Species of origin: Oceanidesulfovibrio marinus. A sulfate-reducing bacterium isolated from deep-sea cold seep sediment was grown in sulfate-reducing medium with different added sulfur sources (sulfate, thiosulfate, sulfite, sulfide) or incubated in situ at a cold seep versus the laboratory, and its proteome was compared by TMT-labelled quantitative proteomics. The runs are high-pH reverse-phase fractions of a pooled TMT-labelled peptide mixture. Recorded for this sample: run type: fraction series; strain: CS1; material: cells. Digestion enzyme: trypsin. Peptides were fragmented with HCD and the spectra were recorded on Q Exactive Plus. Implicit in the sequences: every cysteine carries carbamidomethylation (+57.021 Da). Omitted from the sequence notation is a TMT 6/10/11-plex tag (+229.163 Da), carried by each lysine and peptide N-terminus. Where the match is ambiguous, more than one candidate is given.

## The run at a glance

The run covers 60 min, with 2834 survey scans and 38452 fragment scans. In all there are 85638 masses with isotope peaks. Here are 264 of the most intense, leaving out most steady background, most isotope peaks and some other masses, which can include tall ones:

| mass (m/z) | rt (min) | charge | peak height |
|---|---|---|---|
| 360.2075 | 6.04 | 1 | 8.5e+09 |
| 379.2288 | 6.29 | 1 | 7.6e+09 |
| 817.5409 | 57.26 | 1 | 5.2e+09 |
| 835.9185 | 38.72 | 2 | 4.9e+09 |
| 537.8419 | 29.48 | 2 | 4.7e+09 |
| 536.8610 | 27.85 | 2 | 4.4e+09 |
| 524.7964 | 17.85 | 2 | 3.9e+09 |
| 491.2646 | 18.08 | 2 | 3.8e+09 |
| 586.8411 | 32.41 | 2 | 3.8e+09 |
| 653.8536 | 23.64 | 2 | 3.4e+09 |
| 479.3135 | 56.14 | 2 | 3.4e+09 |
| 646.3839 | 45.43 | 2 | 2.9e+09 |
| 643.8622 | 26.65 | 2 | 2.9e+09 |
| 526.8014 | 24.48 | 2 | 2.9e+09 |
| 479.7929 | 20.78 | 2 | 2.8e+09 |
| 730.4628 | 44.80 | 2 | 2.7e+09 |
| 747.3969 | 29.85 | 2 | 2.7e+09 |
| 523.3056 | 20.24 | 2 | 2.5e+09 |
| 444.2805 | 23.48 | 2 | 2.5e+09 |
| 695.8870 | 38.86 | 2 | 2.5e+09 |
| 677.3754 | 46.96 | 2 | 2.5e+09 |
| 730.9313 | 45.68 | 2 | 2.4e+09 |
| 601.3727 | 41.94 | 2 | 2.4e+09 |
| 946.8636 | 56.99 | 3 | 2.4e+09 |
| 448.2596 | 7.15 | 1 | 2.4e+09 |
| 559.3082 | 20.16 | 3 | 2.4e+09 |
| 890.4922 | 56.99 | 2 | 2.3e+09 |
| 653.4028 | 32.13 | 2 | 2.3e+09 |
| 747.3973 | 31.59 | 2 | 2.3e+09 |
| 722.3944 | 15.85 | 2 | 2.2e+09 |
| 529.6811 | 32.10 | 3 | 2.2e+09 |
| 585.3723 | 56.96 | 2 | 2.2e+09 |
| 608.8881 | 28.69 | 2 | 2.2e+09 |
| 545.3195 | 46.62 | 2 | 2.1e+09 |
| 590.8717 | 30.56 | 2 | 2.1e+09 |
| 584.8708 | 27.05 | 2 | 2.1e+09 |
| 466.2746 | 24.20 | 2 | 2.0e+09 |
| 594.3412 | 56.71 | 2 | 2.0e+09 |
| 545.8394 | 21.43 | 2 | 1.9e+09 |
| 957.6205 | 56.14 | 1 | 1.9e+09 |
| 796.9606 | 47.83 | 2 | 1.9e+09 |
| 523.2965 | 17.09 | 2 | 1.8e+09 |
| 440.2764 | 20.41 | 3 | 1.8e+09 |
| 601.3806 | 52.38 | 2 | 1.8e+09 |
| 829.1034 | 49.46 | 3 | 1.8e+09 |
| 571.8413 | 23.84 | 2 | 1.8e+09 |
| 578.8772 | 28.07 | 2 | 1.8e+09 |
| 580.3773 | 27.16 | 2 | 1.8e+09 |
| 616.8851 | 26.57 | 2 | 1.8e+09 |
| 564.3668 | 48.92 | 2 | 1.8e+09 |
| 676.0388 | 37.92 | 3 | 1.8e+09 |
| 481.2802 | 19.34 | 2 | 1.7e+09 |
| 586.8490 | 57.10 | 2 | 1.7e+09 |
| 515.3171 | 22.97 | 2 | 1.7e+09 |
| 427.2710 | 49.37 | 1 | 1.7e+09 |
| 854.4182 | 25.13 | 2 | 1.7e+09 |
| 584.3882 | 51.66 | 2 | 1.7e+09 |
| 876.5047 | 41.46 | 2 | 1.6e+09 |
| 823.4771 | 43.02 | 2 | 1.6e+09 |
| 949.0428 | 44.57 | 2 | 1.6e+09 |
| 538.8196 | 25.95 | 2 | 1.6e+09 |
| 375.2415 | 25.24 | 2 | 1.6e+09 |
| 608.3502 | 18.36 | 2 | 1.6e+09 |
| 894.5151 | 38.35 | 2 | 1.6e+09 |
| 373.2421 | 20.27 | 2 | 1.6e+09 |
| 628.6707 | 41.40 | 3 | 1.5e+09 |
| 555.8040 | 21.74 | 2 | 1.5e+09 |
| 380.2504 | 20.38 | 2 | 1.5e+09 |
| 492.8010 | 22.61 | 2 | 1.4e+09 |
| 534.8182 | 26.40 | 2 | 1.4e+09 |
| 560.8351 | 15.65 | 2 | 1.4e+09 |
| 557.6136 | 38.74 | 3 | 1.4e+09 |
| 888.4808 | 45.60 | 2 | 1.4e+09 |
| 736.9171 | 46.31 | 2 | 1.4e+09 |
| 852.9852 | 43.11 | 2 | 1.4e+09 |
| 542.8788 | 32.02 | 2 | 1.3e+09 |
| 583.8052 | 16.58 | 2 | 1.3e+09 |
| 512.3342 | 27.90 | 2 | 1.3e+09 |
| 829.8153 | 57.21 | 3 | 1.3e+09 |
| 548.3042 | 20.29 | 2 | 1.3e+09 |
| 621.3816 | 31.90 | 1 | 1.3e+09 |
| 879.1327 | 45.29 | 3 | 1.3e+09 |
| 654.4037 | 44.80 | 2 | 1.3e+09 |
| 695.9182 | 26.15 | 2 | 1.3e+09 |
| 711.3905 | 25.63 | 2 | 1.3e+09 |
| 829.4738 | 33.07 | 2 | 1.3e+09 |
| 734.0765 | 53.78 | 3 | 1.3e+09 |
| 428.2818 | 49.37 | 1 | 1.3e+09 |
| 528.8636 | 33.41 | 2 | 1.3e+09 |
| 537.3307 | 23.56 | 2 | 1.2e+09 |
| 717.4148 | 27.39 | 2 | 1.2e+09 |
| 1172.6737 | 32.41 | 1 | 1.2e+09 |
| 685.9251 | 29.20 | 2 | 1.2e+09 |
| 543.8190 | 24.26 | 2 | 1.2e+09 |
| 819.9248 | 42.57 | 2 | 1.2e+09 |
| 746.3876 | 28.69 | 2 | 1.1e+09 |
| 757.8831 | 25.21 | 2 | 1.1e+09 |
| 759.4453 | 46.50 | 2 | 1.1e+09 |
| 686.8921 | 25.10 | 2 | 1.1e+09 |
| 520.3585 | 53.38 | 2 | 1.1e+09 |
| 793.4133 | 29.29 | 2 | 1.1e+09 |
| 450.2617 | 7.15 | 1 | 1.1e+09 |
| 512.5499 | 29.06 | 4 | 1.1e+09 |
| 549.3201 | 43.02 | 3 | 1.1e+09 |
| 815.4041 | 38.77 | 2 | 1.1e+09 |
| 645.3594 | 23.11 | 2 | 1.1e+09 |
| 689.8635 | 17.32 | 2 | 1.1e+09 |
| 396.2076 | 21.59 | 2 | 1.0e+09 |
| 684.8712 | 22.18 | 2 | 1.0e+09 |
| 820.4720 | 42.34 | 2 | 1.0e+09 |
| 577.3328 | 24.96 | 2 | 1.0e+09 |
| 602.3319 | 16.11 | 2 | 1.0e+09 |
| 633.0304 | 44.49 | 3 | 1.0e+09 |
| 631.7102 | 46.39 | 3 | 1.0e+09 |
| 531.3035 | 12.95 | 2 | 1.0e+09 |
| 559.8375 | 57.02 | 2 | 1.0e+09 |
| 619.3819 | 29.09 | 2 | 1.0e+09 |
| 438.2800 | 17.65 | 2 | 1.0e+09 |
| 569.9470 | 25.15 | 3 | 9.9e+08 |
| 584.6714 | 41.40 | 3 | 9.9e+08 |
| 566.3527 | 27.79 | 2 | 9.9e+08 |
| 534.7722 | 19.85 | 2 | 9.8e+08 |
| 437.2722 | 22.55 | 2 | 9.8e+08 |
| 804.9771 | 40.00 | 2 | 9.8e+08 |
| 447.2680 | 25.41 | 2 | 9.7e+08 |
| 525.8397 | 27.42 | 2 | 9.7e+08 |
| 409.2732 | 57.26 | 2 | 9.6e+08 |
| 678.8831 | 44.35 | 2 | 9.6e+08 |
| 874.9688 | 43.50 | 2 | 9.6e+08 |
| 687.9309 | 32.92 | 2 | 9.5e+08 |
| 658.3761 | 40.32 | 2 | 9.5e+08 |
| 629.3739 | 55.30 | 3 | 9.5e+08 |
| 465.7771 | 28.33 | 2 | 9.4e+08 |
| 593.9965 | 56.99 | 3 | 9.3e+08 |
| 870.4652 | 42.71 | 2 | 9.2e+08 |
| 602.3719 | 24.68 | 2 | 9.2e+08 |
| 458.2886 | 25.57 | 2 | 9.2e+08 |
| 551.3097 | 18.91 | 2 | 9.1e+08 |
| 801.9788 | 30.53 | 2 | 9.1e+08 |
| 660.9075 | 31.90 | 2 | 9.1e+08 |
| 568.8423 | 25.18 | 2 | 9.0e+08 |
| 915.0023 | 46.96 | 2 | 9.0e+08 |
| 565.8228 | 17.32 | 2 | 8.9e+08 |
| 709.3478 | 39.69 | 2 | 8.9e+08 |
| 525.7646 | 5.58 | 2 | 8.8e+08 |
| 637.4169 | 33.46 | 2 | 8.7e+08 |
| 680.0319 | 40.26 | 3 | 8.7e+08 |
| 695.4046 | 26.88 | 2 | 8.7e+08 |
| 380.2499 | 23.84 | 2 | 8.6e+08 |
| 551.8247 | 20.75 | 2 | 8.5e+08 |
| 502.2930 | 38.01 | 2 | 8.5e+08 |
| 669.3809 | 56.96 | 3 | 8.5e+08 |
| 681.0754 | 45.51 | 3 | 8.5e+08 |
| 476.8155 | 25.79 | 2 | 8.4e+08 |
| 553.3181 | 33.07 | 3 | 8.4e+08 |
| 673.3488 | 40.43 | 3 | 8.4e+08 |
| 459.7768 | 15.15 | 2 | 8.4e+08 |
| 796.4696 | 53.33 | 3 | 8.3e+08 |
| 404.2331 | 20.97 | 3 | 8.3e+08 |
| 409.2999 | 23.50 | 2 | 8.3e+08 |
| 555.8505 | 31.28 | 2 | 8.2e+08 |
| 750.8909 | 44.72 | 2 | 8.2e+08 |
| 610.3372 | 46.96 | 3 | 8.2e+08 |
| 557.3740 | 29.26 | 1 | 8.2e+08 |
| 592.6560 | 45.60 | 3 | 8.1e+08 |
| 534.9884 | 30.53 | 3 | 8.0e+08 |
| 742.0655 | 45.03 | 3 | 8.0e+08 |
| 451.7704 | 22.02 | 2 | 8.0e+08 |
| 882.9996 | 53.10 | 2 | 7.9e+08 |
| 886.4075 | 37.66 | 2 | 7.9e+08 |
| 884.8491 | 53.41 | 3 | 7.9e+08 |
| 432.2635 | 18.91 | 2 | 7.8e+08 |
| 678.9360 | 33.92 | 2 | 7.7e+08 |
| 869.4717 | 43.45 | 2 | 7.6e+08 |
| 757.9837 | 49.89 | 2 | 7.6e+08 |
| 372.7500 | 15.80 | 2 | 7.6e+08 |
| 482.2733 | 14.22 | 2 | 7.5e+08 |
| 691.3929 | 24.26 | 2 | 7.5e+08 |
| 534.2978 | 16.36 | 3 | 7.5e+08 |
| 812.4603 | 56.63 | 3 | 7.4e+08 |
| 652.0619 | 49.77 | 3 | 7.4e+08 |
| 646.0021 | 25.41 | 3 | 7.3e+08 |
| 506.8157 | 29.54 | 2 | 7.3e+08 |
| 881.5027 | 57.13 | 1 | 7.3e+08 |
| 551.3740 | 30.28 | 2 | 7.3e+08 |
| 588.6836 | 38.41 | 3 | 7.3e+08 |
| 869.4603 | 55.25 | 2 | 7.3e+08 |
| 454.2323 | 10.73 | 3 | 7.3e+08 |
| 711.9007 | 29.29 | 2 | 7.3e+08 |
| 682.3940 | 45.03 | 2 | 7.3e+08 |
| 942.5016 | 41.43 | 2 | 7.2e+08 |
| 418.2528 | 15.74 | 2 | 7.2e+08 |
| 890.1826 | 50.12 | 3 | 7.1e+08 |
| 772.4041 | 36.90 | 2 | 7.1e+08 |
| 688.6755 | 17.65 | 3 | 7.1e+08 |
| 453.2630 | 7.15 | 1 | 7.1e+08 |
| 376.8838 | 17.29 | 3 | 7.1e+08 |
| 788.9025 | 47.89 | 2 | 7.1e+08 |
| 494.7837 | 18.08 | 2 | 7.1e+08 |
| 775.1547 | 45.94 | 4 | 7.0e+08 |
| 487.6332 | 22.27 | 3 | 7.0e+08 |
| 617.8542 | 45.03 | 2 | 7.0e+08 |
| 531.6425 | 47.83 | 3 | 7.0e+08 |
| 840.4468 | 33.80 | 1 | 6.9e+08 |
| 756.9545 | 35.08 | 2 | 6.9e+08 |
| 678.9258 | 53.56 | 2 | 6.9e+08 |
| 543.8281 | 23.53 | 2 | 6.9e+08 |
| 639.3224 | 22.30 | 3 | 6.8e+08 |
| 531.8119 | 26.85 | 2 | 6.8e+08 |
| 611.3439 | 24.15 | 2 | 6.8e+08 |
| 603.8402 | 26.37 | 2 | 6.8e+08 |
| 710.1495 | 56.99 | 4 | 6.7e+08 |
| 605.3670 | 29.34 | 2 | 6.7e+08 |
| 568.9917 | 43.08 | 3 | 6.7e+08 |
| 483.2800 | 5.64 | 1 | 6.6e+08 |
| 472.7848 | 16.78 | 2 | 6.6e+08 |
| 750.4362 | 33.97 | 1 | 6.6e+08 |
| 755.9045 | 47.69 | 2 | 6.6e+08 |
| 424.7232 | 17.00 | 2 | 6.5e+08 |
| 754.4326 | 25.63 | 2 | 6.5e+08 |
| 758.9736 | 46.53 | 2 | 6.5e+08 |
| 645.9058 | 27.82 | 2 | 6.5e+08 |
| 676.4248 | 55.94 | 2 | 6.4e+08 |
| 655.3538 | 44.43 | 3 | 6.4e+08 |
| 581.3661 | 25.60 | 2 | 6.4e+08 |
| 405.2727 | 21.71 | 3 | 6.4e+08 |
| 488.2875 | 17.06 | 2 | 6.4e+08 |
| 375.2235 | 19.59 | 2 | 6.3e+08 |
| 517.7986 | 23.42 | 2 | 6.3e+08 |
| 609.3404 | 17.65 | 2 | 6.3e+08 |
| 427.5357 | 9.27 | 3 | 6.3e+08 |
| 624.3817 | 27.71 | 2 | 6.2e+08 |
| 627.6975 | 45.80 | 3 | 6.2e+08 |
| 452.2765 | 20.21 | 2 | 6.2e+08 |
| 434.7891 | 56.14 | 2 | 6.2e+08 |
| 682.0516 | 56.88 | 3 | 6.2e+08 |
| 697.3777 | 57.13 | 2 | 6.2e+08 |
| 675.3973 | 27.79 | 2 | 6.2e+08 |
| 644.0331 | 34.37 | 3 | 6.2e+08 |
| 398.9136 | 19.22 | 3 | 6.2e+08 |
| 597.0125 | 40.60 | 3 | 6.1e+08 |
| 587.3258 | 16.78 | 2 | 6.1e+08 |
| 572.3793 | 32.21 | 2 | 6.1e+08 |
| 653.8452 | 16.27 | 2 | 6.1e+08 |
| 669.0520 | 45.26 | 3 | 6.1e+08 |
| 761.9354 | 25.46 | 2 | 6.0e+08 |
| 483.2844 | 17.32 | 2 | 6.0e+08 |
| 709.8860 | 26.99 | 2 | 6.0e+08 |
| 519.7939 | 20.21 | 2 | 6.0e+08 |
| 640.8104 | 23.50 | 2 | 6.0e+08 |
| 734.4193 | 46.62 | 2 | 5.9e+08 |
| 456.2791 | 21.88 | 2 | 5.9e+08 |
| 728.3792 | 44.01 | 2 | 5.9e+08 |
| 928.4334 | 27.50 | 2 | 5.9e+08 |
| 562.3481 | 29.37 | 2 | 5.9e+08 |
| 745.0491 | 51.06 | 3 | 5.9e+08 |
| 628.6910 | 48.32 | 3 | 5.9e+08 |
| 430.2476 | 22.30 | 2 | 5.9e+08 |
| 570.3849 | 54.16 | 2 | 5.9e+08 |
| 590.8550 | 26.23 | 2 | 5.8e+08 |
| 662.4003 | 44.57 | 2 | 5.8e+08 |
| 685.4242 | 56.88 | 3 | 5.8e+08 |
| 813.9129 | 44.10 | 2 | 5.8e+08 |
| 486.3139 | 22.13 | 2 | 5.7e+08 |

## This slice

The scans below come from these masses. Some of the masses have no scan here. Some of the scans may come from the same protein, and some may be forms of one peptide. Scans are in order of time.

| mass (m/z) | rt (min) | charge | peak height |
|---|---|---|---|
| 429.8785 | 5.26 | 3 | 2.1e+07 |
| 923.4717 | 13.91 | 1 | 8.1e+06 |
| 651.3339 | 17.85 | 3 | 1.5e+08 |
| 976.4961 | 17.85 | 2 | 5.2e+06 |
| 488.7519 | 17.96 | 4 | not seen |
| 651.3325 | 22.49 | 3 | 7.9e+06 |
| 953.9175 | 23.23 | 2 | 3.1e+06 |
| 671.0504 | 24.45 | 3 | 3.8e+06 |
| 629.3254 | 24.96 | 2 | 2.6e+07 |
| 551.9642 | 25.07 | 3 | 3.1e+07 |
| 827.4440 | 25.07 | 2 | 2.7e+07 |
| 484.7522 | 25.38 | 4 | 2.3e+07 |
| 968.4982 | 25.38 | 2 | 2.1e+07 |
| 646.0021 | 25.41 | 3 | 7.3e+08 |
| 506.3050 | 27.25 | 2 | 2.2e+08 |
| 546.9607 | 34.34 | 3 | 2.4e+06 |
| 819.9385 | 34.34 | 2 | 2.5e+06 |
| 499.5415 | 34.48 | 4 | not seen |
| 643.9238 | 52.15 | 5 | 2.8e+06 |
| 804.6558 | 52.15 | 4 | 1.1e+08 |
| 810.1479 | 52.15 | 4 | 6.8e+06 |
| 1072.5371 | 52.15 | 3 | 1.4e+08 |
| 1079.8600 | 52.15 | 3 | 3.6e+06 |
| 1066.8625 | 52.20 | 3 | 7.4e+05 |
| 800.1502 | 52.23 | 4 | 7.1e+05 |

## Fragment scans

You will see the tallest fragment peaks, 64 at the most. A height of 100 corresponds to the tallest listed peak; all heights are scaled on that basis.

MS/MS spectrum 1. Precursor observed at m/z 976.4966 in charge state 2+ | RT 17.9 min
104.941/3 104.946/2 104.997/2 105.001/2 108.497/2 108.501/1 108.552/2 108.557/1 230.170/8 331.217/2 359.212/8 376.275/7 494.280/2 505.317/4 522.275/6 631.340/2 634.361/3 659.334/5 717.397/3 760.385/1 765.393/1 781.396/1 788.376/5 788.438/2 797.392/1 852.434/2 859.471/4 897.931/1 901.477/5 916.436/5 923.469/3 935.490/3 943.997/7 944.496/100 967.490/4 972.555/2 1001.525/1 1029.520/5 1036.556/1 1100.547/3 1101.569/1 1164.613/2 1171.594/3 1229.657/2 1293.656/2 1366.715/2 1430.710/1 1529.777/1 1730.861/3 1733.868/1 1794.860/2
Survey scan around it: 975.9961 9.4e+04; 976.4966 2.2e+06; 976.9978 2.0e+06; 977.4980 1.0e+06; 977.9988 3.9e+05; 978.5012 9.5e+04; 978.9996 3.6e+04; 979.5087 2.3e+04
Possible identities:
  EYHEQLAAM[+15.9949]EEK 99%
Matched peaks: [(230.170, "cleaved tag"), (331.217, "a1"), (359.212, "b1"), (376.275, "y1"), (494.280, "a2"), (505.317, "y2"), (522.275, "b2"), (631.340, "a3"), (634.361, "y3"), (659.334, "b3"), (717.397, "y4-CH4SO"), (760.385, "a4"), (765.393, "y11-CH4SO++"), (781.396, "y4"), (788.376, "b4"), (788.438, "y5-CH4SO"), (797.392, "y11++"), (852.434, "y5"), (859.471, "y6-CH4SO"), (916.436, "b5"), (923.469, "y6"), (944.496, "p-CH4SO++"), (967.490, "p-H2O++"), (972.555, "y7-CH4SO"), (1001.525, "a6"), (1029.520, "b6"), (1036.556, "y7"), (1100.547, "b7"), (1164.613, "y8"), (1171.594, "b8"), (1229.657, "y9-CH4SO"), (1293.656, "y9"), (1366.715, "y10-CH4SO"), (1430.710, "y10"), (1529.777, "y11-CH4SO")]

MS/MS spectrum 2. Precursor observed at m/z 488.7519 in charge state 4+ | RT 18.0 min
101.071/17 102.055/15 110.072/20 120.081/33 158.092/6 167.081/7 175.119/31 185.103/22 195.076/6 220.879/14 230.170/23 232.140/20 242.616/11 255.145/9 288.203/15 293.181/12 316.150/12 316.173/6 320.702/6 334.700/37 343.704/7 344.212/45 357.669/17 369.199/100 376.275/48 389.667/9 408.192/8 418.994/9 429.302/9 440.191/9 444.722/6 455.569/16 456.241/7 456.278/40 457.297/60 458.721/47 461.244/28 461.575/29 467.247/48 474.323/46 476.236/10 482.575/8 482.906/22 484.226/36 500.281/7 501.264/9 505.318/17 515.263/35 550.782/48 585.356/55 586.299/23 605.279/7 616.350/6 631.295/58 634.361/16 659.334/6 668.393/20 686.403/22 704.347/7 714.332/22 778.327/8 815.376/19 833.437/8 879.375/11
Same neutral mass as scan 1, in a different charge state and at about the same time. The peaks in common include that scan's b3, y1, y2 and y3.
Possible identities:
  EYHEQLAAM[+15.9949]EEK 99%
Matched peaks: [(101.071, "imm. Q"), (102.055, "imm. E"), (110.072, "imm. H"), (230.170, "cleaved tag"), (376.275, "y1"), (458.721, "b5++"), (505.318, "y2"), (515.263, "b6++"), (550.782, "b7++"), (586.299, "b8++"), (616.350, "y3-H2O"), (634.361, "y3"), (659.334, "b3")]
Looks chimeric with: NLQTM[+15.9949]FDHGR/3 at m/z 488.58, with y1 175.119, y2 232.140, y3 369.199, b2 457.297, y4 484.226, b3 585.356, y5 631.295, b4 686.403, y6 778.327, b5 833.437, y7 879.375

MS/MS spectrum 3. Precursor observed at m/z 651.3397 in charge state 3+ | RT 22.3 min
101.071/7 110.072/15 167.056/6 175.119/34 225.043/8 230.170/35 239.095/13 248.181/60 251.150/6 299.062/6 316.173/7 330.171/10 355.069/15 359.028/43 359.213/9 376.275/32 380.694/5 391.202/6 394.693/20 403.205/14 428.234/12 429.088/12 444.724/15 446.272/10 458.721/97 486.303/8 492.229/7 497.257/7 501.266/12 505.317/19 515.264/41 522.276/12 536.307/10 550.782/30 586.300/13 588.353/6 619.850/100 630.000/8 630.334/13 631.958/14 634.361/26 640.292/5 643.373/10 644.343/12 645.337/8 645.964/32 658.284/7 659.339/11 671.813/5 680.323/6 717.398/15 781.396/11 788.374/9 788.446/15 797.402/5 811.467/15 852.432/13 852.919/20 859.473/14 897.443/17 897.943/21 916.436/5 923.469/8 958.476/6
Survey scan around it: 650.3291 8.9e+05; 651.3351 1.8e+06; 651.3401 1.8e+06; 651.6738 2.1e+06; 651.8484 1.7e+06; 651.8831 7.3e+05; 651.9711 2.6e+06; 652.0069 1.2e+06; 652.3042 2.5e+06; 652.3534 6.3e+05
The same neutral mass as scan 1, at another charge, but 4 min later. Recurring here: scan 1's b4, b5, y1, y2, y3, y4, y5 and y6.
Possible identities:
  EYHEQLAAM[+15.9949]EEK 90%
Matched peaks: [(101.071, "imm. Q"), (110.072, "imm. H"), (230.170, "cleaved tag"), (330.171, "b3++"), (359.213, "b1"), (376.275, "y1"), (391.202, "y4++"), (394.693, "b4++"), (458.721, "b5++"), (505.317, "y2"), (515.264, "b6++"), (522.276, "b2"), (550.782, "b7++"), (586.300, "b8++"), (630.000, "p-CH4SO+++"), (630.334, "p-CH4SO+++ M+1"), (634.361, "y3"), (659.339, "b3"), (717.398, "y4-CH4SO"), (781.396, "y4"), (788.374, "b4"), (852.432, "y5"), (859.473, "y6-CH4SO"), (916.436, "b5"), (923.469, "y6")]

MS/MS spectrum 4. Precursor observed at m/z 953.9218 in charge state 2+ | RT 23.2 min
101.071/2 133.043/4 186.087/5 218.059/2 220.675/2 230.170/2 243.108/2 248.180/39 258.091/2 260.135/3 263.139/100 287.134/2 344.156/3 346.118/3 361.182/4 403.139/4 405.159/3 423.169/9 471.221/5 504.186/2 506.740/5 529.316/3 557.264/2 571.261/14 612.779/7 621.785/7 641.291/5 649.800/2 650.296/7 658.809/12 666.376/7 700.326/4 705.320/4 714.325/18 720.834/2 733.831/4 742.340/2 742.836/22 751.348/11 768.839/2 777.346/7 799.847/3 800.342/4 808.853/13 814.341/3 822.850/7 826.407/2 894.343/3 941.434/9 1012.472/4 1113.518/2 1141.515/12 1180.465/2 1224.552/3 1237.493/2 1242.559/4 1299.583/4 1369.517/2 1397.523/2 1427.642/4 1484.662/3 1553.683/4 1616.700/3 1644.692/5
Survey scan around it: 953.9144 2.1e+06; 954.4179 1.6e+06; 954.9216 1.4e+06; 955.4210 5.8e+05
Possible identities: no reliable match

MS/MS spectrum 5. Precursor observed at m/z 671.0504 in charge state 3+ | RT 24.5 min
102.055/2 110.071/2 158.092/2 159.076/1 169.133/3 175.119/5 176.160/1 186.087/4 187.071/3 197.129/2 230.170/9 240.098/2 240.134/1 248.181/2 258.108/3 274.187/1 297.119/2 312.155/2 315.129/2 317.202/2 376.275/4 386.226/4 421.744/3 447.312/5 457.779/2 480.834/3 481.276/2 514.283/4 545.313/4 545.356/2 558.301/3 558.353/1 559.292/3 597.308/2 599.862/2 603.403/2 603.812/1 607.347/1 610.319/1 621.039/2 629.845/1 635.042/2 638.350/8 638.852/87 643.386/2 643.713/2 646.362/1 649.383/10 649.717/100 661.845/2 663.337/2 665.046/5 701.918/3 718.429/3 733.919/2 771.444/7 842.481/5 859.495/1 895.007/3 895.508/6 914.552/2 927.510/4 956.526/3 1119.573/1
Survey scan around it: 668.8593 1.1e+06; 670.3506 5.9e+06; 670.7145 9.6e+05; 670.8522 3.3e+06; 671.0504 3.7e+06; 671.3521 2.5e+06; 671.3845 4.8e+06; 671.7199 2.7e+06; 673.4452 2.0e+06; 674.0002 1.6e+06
Possible identities:
  SIDEM[+15.9949]TENLKK 90%
Matched peaks: [(102.055, "imm. E"), (230.170, "cleaved tag"), (317.202, "b1"), (376.275, "y1"), (480.834, "y4++"), (545.313, "b3"), (545.356, "y5++"), (649.717, "p-CH4SO+++"), (665.046, "p-H2O+++"), (701.918, "y8-CH4SO++"), (733.919, "y8++")]

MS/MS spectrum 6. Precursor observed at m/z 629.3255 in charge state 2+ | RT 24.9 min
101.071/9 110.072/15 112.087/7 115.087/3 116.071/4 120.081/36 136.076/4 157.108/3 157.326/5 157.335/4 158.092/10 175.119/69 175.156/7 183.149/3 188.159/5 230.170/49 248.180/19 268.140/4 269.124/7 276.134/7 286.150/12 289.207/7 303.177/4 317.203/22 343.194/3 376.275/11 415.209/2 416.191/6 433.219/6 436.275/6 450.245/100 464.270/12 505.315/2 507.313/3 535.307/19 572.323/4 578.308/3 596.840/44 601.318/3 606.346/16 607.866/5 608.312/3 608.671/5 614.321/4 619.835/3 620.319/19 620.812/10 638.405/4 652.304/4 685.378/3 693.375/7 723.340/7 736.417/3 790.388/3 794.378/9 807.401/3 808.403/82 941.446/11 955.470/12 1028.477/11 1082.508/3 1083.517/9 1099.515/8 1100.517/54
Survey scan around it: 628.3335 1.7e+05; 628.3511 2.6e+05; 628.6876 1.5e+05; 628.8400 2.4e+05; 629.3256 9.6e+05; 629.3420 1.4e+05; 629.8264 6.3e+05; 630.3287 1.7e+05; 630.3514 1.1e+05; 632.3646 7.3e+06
Possible identities:
  SFAASDFQR 99%
Matched peaks: [(101.071, "imm. Q"), (112.087, "imm. R-NH3"), (120.081, "imm. F"), (157.108, "y1-H2O"), (158.092, "y1-NH3"), (175.119, "y1"), (230.170, "cleaved tag"), (276.134, "internal FQ"), (286.150, "y2-NH3"), (289.207, "a1"), (303.177, "y2"), (317.203, "b1"), (433.219, "y3-NH3"), (436.275, "a2"), (450.245, "y3"), (464.270, "b2"), (507.313, "a3"), (535.307, "b3"), (606.346, "b4"), (620.319, "p-H2O++"), (620.812, "p-NH3++"), (652.304, "y5"), (693.375, "b5"), (723.340, "y6"), (790.388, "b6-H2O"), (794.378, "y7"), (808.403, "b6"), (941.446, "y8"), (955.470, "b7")]

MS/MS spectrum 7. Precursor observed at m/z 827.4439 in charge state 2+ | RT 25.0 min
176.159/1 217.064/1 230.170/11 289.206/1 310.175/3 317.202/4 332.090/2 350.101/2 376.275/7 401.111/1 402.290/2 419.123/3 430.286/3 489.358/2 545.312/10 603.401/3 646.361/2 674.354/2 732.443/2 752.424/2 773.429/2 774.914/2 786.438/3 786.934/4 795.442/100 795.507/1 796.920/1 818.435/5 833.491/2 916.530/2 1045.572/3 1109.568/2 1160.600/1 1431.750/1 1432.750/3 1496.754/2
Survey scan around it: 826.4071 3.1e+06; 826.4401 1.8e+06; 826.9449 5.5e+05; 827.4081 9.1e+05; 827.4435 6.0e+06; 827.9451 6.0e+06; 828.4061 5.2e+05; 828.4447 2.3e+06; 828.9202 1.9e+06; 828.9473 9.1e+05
Compared with scan 5, this peptide measures about 357.26 Da lighter. The peaks in common include that scan's b1, b3 and y1.
Possible identities:
  SIDEM[+15.9949]TENLK 99%
Matched peaks: [(230.170, "cleaved tag"), (289.206, "a1"), (317.202, "b1"), (376.275, "y1"), (402.290, "a2"), (430.286, "b2"), (489.358, "y2"), (545.312, "b3"), (603.401, "y3"), (646.361, "a4"), (674.354, "b4"), (732.443, "y4"), (795.442, "p-CH4SO++"), (818.435, "p-H2O++"), (833.491, "y5"), (916.530, "y6-CH4SO"), (1045.572, "y7-CH4SO"), (1109.568, "y7"), (1160.600, "y8-CH4SO")]

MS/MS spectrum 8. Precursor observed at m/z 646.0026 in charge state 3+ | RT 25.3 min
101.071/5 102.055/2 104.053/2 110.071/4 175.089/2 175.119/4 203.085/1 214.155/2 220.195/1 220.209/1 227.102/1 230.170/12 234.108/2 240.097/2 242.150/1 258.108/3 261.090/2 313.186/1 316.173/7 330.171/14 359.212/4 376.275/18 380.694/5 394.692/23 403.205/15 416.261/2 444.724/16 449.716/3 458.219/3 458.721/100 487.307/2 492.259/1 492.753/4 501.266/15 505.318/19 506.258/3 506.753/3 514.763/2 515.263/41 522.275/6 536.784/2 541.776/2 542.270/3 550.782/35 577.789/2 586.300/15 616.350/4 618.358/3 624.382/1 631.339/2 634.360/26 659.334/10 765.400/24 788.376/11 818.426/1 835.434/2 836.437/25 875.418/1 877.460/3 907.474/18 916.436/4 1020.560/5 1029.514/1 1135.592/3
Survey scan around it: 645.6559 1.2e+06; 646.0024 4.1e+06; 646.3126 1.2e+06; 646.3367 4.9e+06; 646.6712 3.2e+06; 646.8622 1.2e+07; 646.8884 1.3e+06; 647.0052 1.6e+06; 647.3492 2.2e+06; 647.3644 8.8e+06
Relative to scan 2, this peptide measures about 15.99 Da lighter. The peaks in common include that scan's b3, b5++, b6++, b7++, b8++, y1, y2 and y3.
Possible identities:
  EYHEQLAAMEEK 99%
Matched peaks: [(101.071, "imm. Q"), (102.055, "imm. E"), (104.053, "imm. M"), (110.071, "imm. H"), (175.089, "internal AM-CO"), (203.085, "internal AM"), (214.155, "internal QL-CO"), (230.170, "cleaved tag"), (240.097, "internal EQ-H2O"), (242.150, "internal QL"), (258.108, "internal EQ"), (261.090, "internal ME"), (313.186, "internal QLA"), (330.171, "b3++"), (359.212, "b1"), (376.275, "y1"), (394.692, "b4++"), (449.716, "b5-H2O++"), (458.721, "b5++"), (487.307, "y2-H2O"), (505.318, "y2"), (506.258, "b6-H2O++"), (506.753, "b6-NH3++"), (515.263, "b6++"), (522.275, "b2"), (541.776, "b7-H2O++"), (542.270, "b7-NH3++"), (550.782, "b7++"), (577.789, "b8-NH3++"), (586.300, "b8++"), (616.350, "y3-H2O"), (631.339, "a3"), (634.360, "y3"), (659.334, "b3"), (765.400, "y4"), (788.376, "b4"), (818.426, "y5-H2O"), (836.437, "y5"), (907.474, "y6"), (916.436, "b5"), (1020.560, "y7"), (1029.514, "b6")]

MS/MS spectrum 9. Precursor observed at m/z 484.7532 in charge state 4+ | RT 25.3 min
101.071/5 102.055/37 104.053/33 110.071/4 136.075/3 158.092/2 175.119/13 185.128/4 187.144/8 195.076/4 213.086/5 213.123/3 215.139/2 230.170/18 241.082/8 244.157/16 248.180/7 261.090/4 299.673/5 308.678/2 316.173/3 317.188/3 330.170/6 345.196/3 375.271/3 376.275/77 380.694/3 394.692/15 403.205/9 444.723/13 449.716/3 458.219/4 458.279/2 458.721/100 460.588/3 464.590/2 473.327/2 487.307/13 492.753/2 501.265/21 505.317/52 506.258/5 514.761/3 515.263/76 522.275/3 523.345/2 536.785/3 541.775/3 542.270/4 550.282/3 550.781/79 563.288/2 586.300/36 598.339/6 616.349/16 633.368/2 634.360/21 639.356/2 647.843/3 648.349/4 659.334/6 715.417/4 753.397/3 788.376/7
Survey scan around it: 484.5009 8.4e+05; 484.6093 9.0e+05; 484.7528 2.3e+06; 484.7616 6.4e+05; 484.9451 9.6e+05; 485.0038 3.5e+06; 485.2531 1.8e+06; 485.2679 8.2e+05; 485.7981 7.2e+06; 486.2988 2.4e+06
Same neutral mass as scan 8, in a different charge state and at about the same time. The peaks in common include scan 8's b4++, b5++, b6++, b7++, b8++, y1, y2 and y3.
Possible identities:
  EYHEQLAAMEEK 99%
Matched peaks: [(101.071, "imm. Q"), (102.055, "imm. E"), (104.053, "imm. M"), (110.071, "imm. H"), (136.075, "imm. Y"), (185.128, "internal LA"), (230.170, "cleaved tag"), (244.157, "y2-H2O++"), (261.090, "internal ME"), (308.678, "y3-H2O++"), (330.170, "b3++"), (376.275, "y1"), (394.692, "b4++"), (449.716, "b5-H2O++"), (458.721, "b5++"), (487.307, "y2-H2O"), (505.317, "y2"), (506.258, "b6-H2O++"), (515.263, "b6++"), (522.275, "b2"), (541.775, "b7-H2O++"), (542.270, "b7-NH3++"), (550.781, "b7++"), (586.300, "b8++"), (616.349, "y3-H2O"), (634.360, "y3"), (659.334, "b3"), (788.376, "b4")]

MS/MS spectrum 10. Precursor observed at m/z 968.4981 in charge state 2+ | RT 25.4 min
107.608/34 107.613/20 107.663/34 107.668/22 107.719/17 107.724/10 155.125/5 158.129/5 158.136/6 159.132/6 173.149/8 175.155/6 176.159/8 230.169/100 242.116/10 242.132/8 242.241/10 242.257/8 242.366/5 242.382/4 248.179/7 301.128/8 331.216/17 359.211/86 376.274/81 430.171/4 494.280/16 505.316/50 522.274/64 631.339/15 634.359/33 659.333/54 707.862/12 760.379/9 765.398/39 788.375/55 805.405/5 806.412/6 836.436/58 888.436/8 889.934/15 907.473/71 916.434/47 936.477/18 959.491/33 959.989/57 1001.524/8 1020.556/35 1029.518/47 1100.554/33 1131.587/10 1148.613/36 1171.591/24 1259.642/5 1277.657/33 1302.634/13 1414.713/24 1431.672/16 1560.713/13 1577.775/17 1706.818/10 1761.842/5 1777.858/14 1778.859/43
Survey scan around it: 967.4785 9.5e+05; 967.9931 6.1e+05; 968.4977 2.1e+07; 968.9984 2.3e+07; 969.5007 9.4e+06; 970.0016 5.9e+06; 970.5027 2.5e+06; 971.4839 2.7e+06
Same neutral mass as scan 9, in a different charge state and at about the same time. Recurring here: that scan's b2, b3, b4, y1, y2 and y3.
Possible identities:
  EYHEQLAAMEEK 99%
Matched peaks: [(230.169, "cleaved tag"), (301.128, "internal YH"), (331.216, "a1"), (359.211, "b1"), (376.274, "y1"), (430.171, "internal YHE"), (494.280, "a2"), (505.316, "y2"), (522.274, "b2"), (631.339, "a3"), (634.359, "y3"), (659.333, "b3"), (707.862, "y10++"), (760.379, "a4"), (765.398, "y4"), (788.375, "b4"), (836.436, "y5"), (888.436, "a5"), (907.473, "y6"), (916.434, "b5"), (959.491, "p-H2O++"), (959.989, "p-NH3++"), (1001.524, "a6"), (1020.556, "y7"), (1029.518, "b6"), (1100.554, "b7"), (1131.587, "y8-NH3"), (1148.613, "y8"), (1171.591, "b8"), (1259.642, "y9-H2O"), (1277.657, "y9"), (1302.634, "b9"), (1414.713, "y10"), (1431.672, "b10"), (1560.713, "b11"), (1577.775, "y11")]

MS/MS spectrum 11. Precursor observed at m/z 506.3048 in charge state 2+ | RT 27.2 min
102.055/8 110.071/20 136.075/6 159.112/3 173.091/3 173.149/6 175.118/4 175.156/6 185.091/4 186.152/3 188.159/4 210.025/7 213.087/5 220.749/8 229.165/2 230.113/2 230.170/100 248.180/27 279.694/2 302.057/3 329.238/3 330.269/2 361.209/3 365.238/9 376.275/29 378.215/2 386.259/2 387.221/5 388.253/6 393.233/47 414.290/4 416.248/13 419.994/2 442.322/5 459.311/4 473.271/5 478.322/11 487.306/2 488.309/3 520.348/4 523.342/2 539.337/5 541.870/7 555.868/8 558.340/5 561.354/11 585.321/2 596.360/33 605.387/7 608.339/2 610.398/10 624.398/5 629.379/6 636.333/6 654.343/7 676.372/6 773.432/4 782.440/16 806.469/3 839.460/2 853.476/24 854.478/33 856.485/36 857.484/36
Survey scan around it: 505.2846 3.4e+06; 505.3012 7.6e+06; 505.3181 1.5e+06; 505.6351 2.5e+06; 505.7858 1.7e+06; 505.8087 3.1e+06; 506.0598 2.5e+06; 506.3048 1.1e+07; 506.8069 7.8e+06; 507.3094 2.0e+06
Possible identities: unknown

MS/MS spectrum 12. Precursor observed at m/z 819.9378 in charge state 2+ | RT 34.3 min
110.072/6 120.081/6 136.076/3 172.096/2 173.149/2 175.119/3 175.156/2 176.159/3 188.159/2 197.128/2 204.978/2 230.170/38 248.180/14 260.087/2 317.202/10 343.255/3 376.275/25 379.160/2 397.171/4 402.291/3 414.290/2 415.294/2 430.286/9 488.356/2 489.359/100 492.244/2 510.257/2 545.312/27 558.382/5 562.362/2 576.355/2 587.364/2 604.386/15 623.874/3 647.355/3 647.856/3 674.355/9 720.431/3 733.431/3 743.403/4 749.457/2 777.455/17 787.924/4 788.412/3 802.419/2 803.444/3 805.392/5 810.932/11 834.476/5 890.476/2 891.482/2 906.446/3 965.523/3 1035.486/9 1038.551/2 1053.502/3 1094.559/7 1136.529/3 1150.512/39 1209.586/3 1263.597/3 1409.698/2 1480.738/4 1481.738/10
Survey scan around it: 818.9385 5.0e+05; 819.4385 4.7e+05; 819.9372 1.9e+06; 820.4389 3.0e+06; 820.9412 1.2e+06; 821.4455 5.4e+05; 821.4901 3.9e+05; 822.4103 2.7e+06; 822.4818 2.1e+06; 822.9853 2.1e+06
Relative to scan 7, this peptide measures about 15.01 Da lighter. The peaks in common include that scan's b1, b2, b3, b4, y1 and y2. Shifted by that mass: that scan's y7 to 1094.559.
Possible identities:
  SIDEMTEN[+0.9840]LK 99%
Matched peaks: [(230.170, "cleaved tag"), (317.202, "b1"), (376.275, "y1"), (402.291, "a2"), (430.286, "b2"), (489.359, "y2"), (545.312, "b3"), (587.364, "y3-NH3"), (604.386, "y3"), (674.355, "b4"), (733.431, "y4"), (805.392, "b5"), (810.932, "p-H2O++"), (834.476, "y5"), (906.446, "b6"), (965.523, "y6"), (1035.486, "b7"), (1094.559, "y7"), (1150.512, "b8"), (1209.586, "y8"), (1263.597, "b9")]

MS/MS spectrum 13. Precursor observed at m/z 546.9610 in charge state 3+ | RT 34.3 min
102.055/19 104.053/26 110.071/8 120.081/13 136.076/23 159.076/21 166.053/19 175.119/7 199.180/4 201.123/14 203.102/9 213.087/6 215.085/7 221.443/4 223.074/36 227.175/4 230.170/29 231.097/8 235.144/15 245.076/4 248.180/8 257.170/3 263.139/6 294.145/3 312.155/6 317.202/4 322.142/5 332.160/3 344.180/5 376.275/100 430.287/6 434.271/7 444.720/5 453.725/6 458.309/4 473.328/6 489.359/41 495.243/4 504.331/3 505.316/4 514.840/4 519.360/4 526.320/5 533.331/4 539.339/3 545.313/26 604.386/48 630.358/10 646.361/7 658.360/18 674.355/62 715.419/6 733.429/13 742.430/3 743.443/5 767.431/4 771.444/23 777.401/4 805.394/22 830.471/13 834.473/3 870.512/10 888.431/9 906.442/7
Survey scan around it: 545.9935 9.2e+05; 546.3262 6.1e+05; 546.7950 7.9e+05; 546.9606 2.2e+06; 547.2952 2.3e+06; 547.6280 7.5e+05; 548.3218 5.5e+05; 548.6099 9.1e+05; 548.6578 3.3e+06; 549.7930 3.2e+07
Same neutral mass as scan 12, at another charge and at about the same time. The peaks in common include that scan's b4, b5, b6, y1, y2, y3, y4 and y5.
Possible identities:
  SIDEMTEN[+0.9840]LK 99%
Matched peaks: [(102.055, "imm. E"), (104.053, "imm. M"), (203.102, "internal TE-CO"), (213.087, "internal TE-H2O"), (230.170, "cleaved tag"), (231.097, "internal TE"), (245.076, "internal DE"), (317.202, "b1"), (376.275, "y1"), (430.287, "b2"), (489.359, "y2"), (545.313, "b3"), (604.386, "y3"), (646.361, "a4"), (674.355, "b4"), (715.419, "y4-H2O"), (733.429, "y4"), (777.401, "a5"), (805.394, "b5"), (834.473, "y5"), (888.431, "b6-H2O"), (906.442, "b6")]

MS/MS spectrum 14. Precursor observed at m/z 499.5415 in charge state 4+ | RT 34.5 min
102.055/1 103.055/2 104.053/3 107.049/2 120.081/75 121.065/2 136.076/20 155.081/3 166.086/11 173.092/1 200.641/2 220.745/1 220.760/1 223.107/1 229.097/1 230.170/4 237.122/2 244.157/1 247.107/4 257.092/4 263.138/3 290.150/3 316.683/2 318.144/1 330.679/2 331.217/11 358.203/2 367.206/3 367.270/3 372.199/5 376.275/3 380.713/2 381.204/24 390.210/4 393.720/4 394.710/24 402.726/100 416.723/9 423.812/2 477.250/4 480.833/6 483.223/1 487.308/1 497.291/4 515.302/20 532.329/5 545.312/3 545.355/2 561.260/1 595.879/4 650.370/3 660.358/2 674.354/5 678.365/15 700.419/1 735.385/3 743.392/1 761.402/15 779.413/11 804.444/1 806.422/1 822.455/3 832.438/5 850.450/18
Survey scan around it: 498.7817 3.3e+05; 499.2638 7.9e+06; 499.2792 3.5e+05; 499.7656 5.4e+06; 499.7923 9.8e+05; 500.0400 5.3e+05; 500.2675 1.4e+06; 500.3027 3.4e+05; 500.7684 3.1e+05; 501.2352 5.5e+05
Against scan 5, this peptide measures about 15.99 Da lighter. Shared peaks include scan 5's b3, y1, y4++ and y5++.
Possible identities:
  SIDEMTENLKK 90%
Matched peaks: [(102.055, "imm. E"), (104.053, "imm. M"), (230.170, "cleaved tag"), (367.270, "y2++"), (376.275, "y1"), (423.812, "y3++"), (480.833, "y4++"), (545.312, "b3"), (545.355, "y5++"), (595.879, "y6++"), (674.354, "b4")]

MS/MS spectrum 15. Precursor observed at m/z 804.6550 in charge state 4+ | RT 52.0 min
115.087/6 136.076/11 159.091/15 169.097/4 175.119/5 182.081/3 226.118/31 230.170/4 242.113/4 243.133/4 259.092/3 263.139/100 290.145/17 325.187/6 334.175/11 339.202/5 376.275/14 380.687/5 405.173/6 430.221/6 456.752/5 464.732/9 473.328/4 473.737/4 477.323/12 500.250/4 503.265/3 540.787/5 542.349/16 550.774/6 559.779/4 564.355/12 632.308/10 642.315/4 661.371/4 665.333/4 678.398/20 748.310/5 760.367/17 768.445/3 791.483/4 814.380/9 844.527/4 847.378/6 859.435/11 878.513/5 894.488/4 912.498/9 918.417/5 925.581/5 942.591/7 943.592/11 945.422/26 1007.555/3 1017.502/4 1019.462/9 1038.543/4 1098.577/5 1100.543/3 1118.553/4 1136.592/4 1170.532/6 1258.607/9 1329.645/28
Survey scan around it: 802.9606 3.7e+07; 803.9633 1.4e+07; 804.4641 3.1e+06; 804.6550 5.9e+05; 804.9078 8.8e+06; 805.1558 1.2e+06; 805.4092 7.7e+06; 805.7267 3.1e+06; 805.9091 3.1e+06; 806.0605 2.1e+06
Possible identities:
  DASEQVSATYEEQVAELEESLNSTK 99%
Matched peaks: [(136.076, "imm. Y"), (230.170, "cleaved tag"), (376.275, "y1"), (477.323, "y2"), (503.265, "b3"), (564.355, "y3"), (632.308, "b4"), (661.371, "y4-NH3"), (678.398, "y4"), (760.367, "b5"), (791.483, "y5"), (859.435, "b6"), (878.513, "y6"), (1007.555, "y7"), (1017.502, "b8"), (1100.543, "b9-H2O"), (1118.553, "b9"), (1136.592, "y8")]

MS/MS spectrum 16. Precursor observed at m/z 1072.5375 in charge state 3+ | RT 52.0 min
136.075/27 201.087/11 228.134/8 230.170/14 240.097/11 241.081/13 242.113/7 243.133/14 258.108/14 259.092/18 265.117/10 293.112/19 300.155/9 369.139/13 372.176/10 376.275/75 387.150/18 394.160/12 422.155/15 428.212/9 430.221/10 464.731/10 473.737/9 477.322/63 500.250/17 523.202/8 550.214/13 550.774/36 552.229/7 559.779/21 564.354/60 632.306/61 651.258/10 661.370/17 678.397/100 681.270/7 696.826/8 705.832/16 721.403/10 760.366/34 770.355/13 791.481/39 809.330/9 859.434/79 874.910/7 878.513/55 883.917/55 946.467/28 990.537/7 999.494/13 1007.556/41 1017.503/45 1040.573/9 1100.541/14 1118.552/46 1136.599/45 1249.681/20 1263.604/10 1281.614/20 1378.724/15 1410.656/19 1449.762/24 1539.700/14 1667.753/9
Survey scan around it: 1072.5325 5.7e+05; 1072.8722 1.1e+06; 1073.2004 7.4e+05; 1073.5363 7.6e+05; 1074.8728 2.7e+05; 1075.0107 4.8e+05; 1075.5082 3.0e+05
Same neutral mass as scan 15, at another charge and at about the same time. Recurring here: that scan's y1, y2, y3, y4, y5, y6, y7 and y8.
Possible identities:
  DASEQVSATYEEQVAELEESLNSTK 99%
Matched peaks: [(136.075, "imm. Y"), (201.087, "internal AE"), (228.134, "internal QV"), (230.170, "cleaved tag"), (240.097, "internal EQ-H2O"), (241.081, "internal EE-H2O"), (243.133, "internal EL"), (258.108, "internal EQ"), (259.092, "internal EE"), (265.117, "internal TY"), (293.112, "internal YE"), (300.155, "internal VAE"), (369.139, "internal EEQ-H2O"), (372.176, "internal ELE"), (376.275, "y1"), (387.150, "internal EEQ"), (394.160, "internal TYE"), (422.155, "internal YEE"), (428.212, "internal EQVA"), (477.322, "y2"), (523.202, "internal TYEE"), (550.214, "internal YEEQ"), (564.354, "y3"), (632.306, "b4"), (661.370, "y4-NH3"), (678.397, "y4"), (760.366, "b5"), (791.481, "y5"), (859.434, "b6"), (878.513, "y6"), (946.467, "b7"), (990.537, "y7-NH3"), (999.494, "b8-H2O"), (1007.556, "y7"), (1017.503, "b8"), (1100.541, "b9-H2O"), (1118.552, "b9"), (1136.599, "y8"), (1249.681, "y9"), (1263.604, "b10-H2O"), (1281.614, "b10"), (1378.724, "y10"), (1410.656, "b11"), (1449.762, "y11"), (1539.700, "b12"), (1667.753, "b13")]

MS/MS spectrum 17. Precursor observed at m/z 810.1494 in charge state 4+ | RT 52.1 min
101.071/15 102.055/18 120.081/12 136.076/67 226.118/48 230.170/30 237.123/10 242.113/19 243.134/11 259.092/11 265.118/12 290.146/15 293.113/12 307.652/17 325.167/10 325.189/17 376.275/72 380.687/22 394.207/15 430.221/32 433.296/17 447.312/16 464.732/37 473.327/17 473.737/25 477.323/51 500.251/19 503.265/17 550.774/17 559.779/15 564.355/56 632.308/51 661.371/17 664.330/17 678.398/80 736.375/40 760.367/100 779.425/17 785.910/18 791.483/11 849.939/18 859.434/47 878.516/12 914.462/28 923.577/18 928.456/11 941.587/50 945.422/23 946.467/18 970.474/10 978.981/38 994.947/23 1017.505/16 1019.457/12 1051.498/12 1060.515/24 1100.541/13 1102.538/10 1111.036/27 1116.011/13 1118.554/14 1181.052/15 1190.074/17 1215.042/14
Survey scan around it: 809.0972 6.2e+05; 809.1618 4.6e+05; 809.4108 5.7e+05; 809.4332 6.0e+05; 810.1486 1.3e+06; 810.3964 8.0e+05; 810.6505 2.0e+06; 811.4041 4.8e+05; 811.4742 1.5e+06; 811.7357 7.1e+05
Relative to scan 15, this peptide measures about 21.98 Da heavier. Recurring here: that scan's b8, b9, y1, y2, y3, y4, y5 and y6.
Possible identities:
  DASEQVSATYEEQVAELEESLNSTK, carrying a sodium ion in place of a proton (+21.982 Da) at an undetermined site 90%
Matched peaks: [(101.071, "imm. Q"), (102.055, "imm. E"), (136.076, "imm. Y"), (230.170, "cleaved tag"), (237.123, "internal TY-CO"), (243.134, "internal LE"), (259.092, "internal EE"), (265.118, "internal TY"), (293.113, "internal YE"), (376.275, "y1"), (477.323, "y2"), (503.265, "b3"), (564.355, "y3"), (632.308, "b4"), (661.371, "y4-NH3"), (678.398, "y4"), (736.375, "y11++"), (760.367, "b5"), (785.910, "y12++"), (791.483, "y5"), (849.939, "y13++"), (859.434, "b6"), (878.516, "y6"), (914.462, "y14++"), (928.456, "b7-H2O"), (946.467, "b7"), (970.474, "y15-NH3++"), (978.981, "y15++"), (1017.505, "b8"), (1051.498, "y16-H2O++"), (1060.515, "y16++"), (1100.541, "b9-H2O"), (1111.036, "y17++"), (1118.554, "b9"), (1190.074, "y19++")]

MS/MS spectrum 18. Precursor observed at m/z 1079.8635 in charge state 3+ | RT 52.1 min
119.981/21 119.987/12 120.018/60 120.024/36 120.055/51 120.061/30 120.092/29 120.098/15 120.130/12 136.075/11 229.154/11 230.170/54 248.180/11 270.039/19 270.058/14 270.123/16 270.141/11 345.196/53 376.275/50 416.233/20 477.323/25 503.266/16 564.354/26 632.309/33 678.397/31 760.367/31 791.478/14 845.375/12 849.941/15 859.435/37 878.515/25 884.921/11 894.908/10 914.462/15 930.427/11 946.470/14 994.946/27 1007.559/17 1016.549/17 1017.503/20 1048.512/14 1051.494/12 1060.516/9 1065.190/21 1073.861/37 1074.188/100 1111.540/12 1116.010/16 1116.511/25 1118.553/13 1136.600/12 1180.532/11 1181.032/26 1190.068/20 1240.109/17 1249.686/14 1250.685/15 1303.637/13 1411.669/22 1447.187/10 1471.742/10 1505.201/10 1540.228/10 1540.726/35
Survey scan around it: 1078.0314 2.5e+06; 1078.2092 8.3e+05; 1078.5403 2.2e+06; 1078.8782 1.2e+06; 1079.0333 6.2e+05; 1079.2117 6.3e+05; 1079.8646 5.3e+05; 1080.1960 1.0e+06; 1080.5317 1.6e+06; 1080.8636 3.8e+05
Possible identities: unassigned

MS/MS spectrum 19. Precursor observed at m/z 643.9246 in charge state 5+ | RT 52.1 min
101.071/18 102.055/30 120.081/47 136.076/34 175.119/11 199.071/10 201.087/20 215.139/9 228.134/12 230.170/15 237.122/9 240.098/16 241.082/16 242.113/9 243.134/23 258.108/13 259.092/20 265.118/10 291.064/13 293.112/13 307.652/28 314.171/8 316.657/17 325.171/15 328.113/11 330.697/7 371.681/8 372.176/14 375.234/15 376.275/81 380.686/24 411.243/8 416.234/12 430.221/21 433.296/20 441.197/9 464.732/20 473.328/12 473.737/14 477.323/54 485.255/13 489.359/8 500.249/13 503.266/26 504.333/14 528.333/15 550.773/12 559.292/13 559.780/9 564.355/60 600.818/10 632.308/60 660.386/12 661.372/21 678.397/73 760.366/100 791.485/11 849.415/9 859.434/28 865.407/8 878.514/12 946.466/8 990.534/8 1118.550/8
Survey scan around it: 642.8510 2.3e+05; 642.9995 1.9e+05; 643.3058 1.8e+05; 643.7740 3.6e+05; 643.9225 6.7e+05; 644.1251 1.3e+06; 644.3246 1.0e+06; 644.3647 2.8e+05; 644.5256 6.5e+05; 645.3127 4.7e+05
The same neutral mass as scan 16, at another charge and at about the same time. Recurring here: scan 16's b7, b9, y1, y2, y3, y4, y5 and y6.
Possible identities:
  DASEQVSATYEEQVAELEESLNSTK 99%
Matched peaks: [(101.071, "imm. Q"), (102.055, "imm. E"), (136.076, "imm. Y"), (201.087, "internal AE"), (215.139, "internal EL-CO"), (228.134, "internal QV"), (230.170, "cleaved tag"), (237.122, "internal TY-CO"), (240.098, "internal EQ-H2O"), (241.082, "internal EE-H2O"), (243.134, "internal EL"), (258.108, "internal EQ"), (259.092, "internal EE"), (265.118, "internal TY"), (293.112, "internal YE"), (314.171, "internal AEL"), (330.697, "y4-H2O++"), (372.176, "internal ELE"), (376.275, "y1"), (416.234, "b2"), (477.323, "y2"), (485.255, "b3-H2O"), (503.266, "b3"), (564.355, "y3"), (632.308, "b4"), (660.386, "y4-H2O"), (661.372, "y4-NH3"), (678.397, "y4"), (760.366, "b5"), (791.485, "y5"), (859.434, "b6"), (878.514, "y6"), (946.466, "b7"), (990.534, "y7-NH3"), (1118.550, "b9")]

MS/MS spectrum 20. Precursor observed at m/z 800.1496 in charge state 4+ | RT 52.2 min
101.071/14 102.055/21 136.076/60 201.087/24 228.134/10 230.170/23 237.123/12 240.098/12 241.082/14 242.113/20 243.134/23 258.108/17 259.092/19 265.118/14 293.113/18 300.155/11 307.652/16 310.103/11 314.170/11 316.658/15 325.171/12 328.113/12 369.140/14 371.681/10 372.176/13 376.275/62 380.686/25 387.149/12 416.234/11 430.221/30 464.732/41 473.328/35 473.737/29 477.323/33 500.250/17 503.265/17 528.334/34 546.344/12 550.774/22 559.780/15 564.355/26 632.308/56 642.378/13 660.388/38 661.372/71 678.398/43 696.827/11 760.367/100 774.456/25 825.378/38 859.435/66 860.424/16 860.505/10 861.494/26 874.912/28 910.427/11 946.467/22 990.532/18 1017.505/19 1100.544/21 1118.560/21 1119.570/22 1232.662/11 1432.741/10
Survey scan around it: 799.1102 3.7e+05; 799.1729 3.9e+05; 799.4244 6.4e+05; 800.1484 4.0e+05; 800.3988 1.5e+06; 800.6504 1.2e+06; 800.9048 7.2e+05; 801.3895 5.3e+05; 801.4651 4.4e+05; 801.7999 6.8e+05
Possible identities: unknown

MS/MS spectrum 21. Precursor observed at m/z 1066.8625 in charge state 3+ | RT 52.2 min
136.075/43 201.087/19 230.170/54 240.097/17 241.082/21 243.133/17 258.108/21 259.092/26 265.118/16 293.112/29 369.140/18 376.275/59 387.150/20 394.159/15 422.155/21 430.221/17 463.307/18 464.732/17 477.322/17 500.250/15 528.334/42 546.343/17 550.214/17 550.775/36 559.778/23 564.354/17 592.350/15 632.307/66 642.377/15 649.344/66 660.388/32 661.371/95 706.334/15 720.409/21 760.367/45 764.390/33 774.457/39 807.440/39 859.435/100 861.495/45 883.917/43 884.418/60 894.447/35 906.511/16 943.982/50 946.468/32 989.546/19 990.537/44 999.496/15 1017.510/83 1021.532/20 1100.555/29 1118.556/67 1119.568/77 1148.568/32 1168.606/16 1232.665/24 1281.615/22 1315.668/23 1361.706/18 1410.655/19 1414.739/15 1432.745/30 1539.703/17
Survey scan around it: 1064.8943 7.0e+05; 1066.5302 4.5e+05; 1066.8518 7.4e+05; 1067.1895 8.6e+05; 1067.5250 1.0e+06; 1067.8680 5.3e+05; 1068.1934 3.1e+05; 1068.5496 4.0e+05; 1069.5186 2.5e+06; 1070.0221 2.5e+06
Compared with scan 19, the neutral mass is about 17.02 Da lighter. Recurring here: scan 19's b4, b5, b6, b7, b9, y1, y2 and y3. Moved by the same mass: scan 19's y4 to 661.371, y5 to 774.457, y6 to 861.495.
Possible identities:
  DASEQVSATYEEQVAELEESLN[-17.0265]STK 75%
Matched peaks: [(136.075, "imm. Y"), (201.087, "internal AE"), (230.170, "cleaved tag"), (240.097, "internal EQ-H2O"), (241.082, "internal EE-H2O"), (243.133, "internal EL"), (258.108, "internal EQ"), (259.092, "internal EE"), (265.118, "internal TY"), (293.112, "internal YE"), (369.140, "internal EEQ-H2O"), (376.275, "y1"), (387.150, "internal EEQ"), (394.159, "internal TYE"), (422.155, "internal YEE"), (477.322, "y2"), (546.343, "y3-H2O"), (550.214, "internal YEEQ"), (564.354, "y3"), (632.307, "b4"), (661.371, "y4"), (760.367, "b5"), (774.457, "y5"), (859.435, "b6"), (861.495, "y6"), (946.468, "b7"), (990.537, "y7"), (999.496, "b8-H2O"), (1017.510, "b8"), (1100.555, "b9-H2O"), (1118.556, "b9"), (1119.568, "y8"), (1232.665, "y9"), (1281.615, "b10"), (1361.706, "y10"), (1410.655, "b11"), (1414.739, "y11-H2O"), (1432.745, "y11"), (1539.703, "b12")]

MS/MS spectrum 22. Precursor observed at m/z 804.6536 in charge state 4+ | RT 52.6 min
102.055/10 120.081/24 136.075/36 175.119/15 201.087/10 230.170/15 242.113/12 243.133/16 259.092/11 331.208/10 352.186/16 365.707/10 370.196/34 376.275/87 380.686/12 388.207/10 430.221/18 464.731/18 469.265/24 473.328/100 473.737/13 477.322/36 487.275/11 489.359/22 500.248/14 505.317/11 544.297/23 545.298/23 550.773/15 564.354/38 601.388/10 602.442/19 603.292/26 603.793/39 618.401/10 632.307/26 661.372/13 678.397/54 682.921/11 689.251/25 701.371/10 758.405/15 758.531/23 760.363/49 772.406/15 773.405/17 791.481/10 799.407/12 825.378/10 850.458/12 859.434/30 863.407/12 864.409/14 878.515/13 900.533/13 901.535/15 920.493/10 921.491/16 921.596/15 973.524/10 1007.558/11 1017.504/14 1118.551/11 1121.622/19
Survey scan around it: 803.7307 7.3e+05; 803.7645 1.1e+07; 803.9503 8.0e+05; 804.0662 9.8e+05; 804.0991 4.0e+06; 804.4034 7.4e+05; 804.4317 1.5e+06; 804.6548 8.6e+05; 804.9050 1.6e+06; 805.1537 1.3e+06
The same neutral mass as scan 19, in a different charge state and at about the same time. Recurring here: scan 19's b6, b9, y1, y2, y3, y4, y5 and y6.
Possible identities:
  DASEQVSATYEEQVAELEESLNSTK 99%
Matched peaks: [(102.055, "imm. E"), (136.075, "imm. Y"), (230.170, "cleaved tag"), (376.275, "y1"), (477.322, "y2"), (564.354, "y3"), (632.307, "b4"), (661.372, "y4-NH3"), (678.397, "y4"), (760.363, "b5"), (791.481, "y5"), (859.434, "b6"), (878.515, "y6"), (1007.558, "y7"), (1017.504, "b8"), (1118.551, "b9")]

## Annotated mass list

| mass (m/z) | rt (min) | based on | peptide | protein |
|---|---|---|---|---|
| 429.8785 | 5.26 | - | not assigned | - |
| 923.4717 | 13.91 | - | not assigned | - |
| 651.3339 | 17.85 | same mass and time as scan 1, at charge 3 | EYHEQLAAM[+15.9949]EEK | Uncharacterized protein (A0ABX6NEM5) |
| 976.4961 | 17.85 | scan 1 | EYHEQLAAM[+15.9949]EEK | Uncharacterized protein (A0ABX6NEM5) |
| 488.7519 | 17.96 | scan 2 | EYHEQLAAM[+15.9949]EEK | Uncharacterized protein (A0ABX6NEM5) |
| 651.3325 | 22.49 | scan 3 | EYHEQLAAM[+15.9949]EEK | Uncharacterized protein (A0ABX6NEM5) |
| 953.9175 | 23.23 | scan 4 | not assigned | - |
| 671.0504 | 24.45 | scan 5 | SIDEM[+15.9949]TENLKK | Uncharacterized protein (A0ABX6NEM5) |
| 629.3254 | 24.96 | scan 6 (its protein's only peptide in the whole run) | SFAASDFQR | Uncharacterized protein (A0ABX6NN58) (rests on one peptide) |
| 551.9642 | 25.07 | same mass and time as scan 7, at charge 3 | SIDEM[+15.9949]TENLK | Uncharacterized protein (A0ABX6NEM5) |
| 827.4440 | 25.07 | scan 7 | SIDEM[+15.9949]TENLK | Uncharacterized protein (A0ABX6NEM5) |
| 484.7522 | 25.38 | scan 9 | EYHEQLAAMEEK | Uncharacterized protein (A0ABX6NEM5) |
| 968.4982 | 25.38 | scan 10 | EYHEQLAAMEEK | Uncharacterized protein (A0ABX6NEM5) |
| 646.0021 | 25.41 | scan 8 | EYHEQLAAMEEK | Uncharacterized protein (A0ABX6NEM5) |
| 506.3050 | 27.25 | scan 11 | not assigned | - |
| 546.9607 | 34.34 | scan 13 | SIDEMTEN[+0.9840]LK | Uncharacterized protein (A0ABX6NEM5) |
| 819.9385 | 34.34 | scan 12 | SIDEMTEN[+0.9840]LK | Uncharacterized protein (A0ABX6NEM5) |
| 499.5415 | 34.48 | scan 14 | SIDEMTENLKK | Uncharacterized protein (A0ABX6NEM5) |
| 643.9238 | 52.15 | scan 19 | DASEQVSATYEEQVAELEESLNSTK | Uncharacterized protein (A0ABX6NEM5) |
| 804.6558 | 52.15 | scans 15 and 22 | DASEQVSATYEEQVAELEESLNSTK | Uncharacterized protein (A0ABX6NEM5) |
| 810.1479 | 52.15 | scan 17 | DASEQVSATYEEQVAELEESLNSTK, carrying a sodium ion in place of a proton (+21.982 Da) at an undetermined site | Uncharacterized protein (A0ABX6NEM5) |
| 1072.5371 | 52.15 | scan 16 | DASEQVSATYEEQVAELEESLNSTK | Uncharacterized protein (A0ABX6NEM5) |
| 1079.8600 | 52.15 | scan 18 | not assigned | - |
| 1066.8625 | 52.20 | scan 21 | DASEQVSATYEEQVAELEESLN[-17.0265]STK (uncertain) | Uncharacterized protein (A0ABX6NEM5), if the peptide is right |
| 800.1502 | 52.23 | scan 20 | not assigned | - |

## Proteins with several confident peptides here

- Scans 1, 2, 3, 5, 7, 8, 9, 10, 12, 13, 14, 15, 16, 17, 19 and 22: 4 peptides of Uncharacterized protein (E8L03_09015, A0ABX6NEM5). These scans cover residues 54-65, 75-99 and 130-140 of its 145 residues. Scan 21 may belong here too.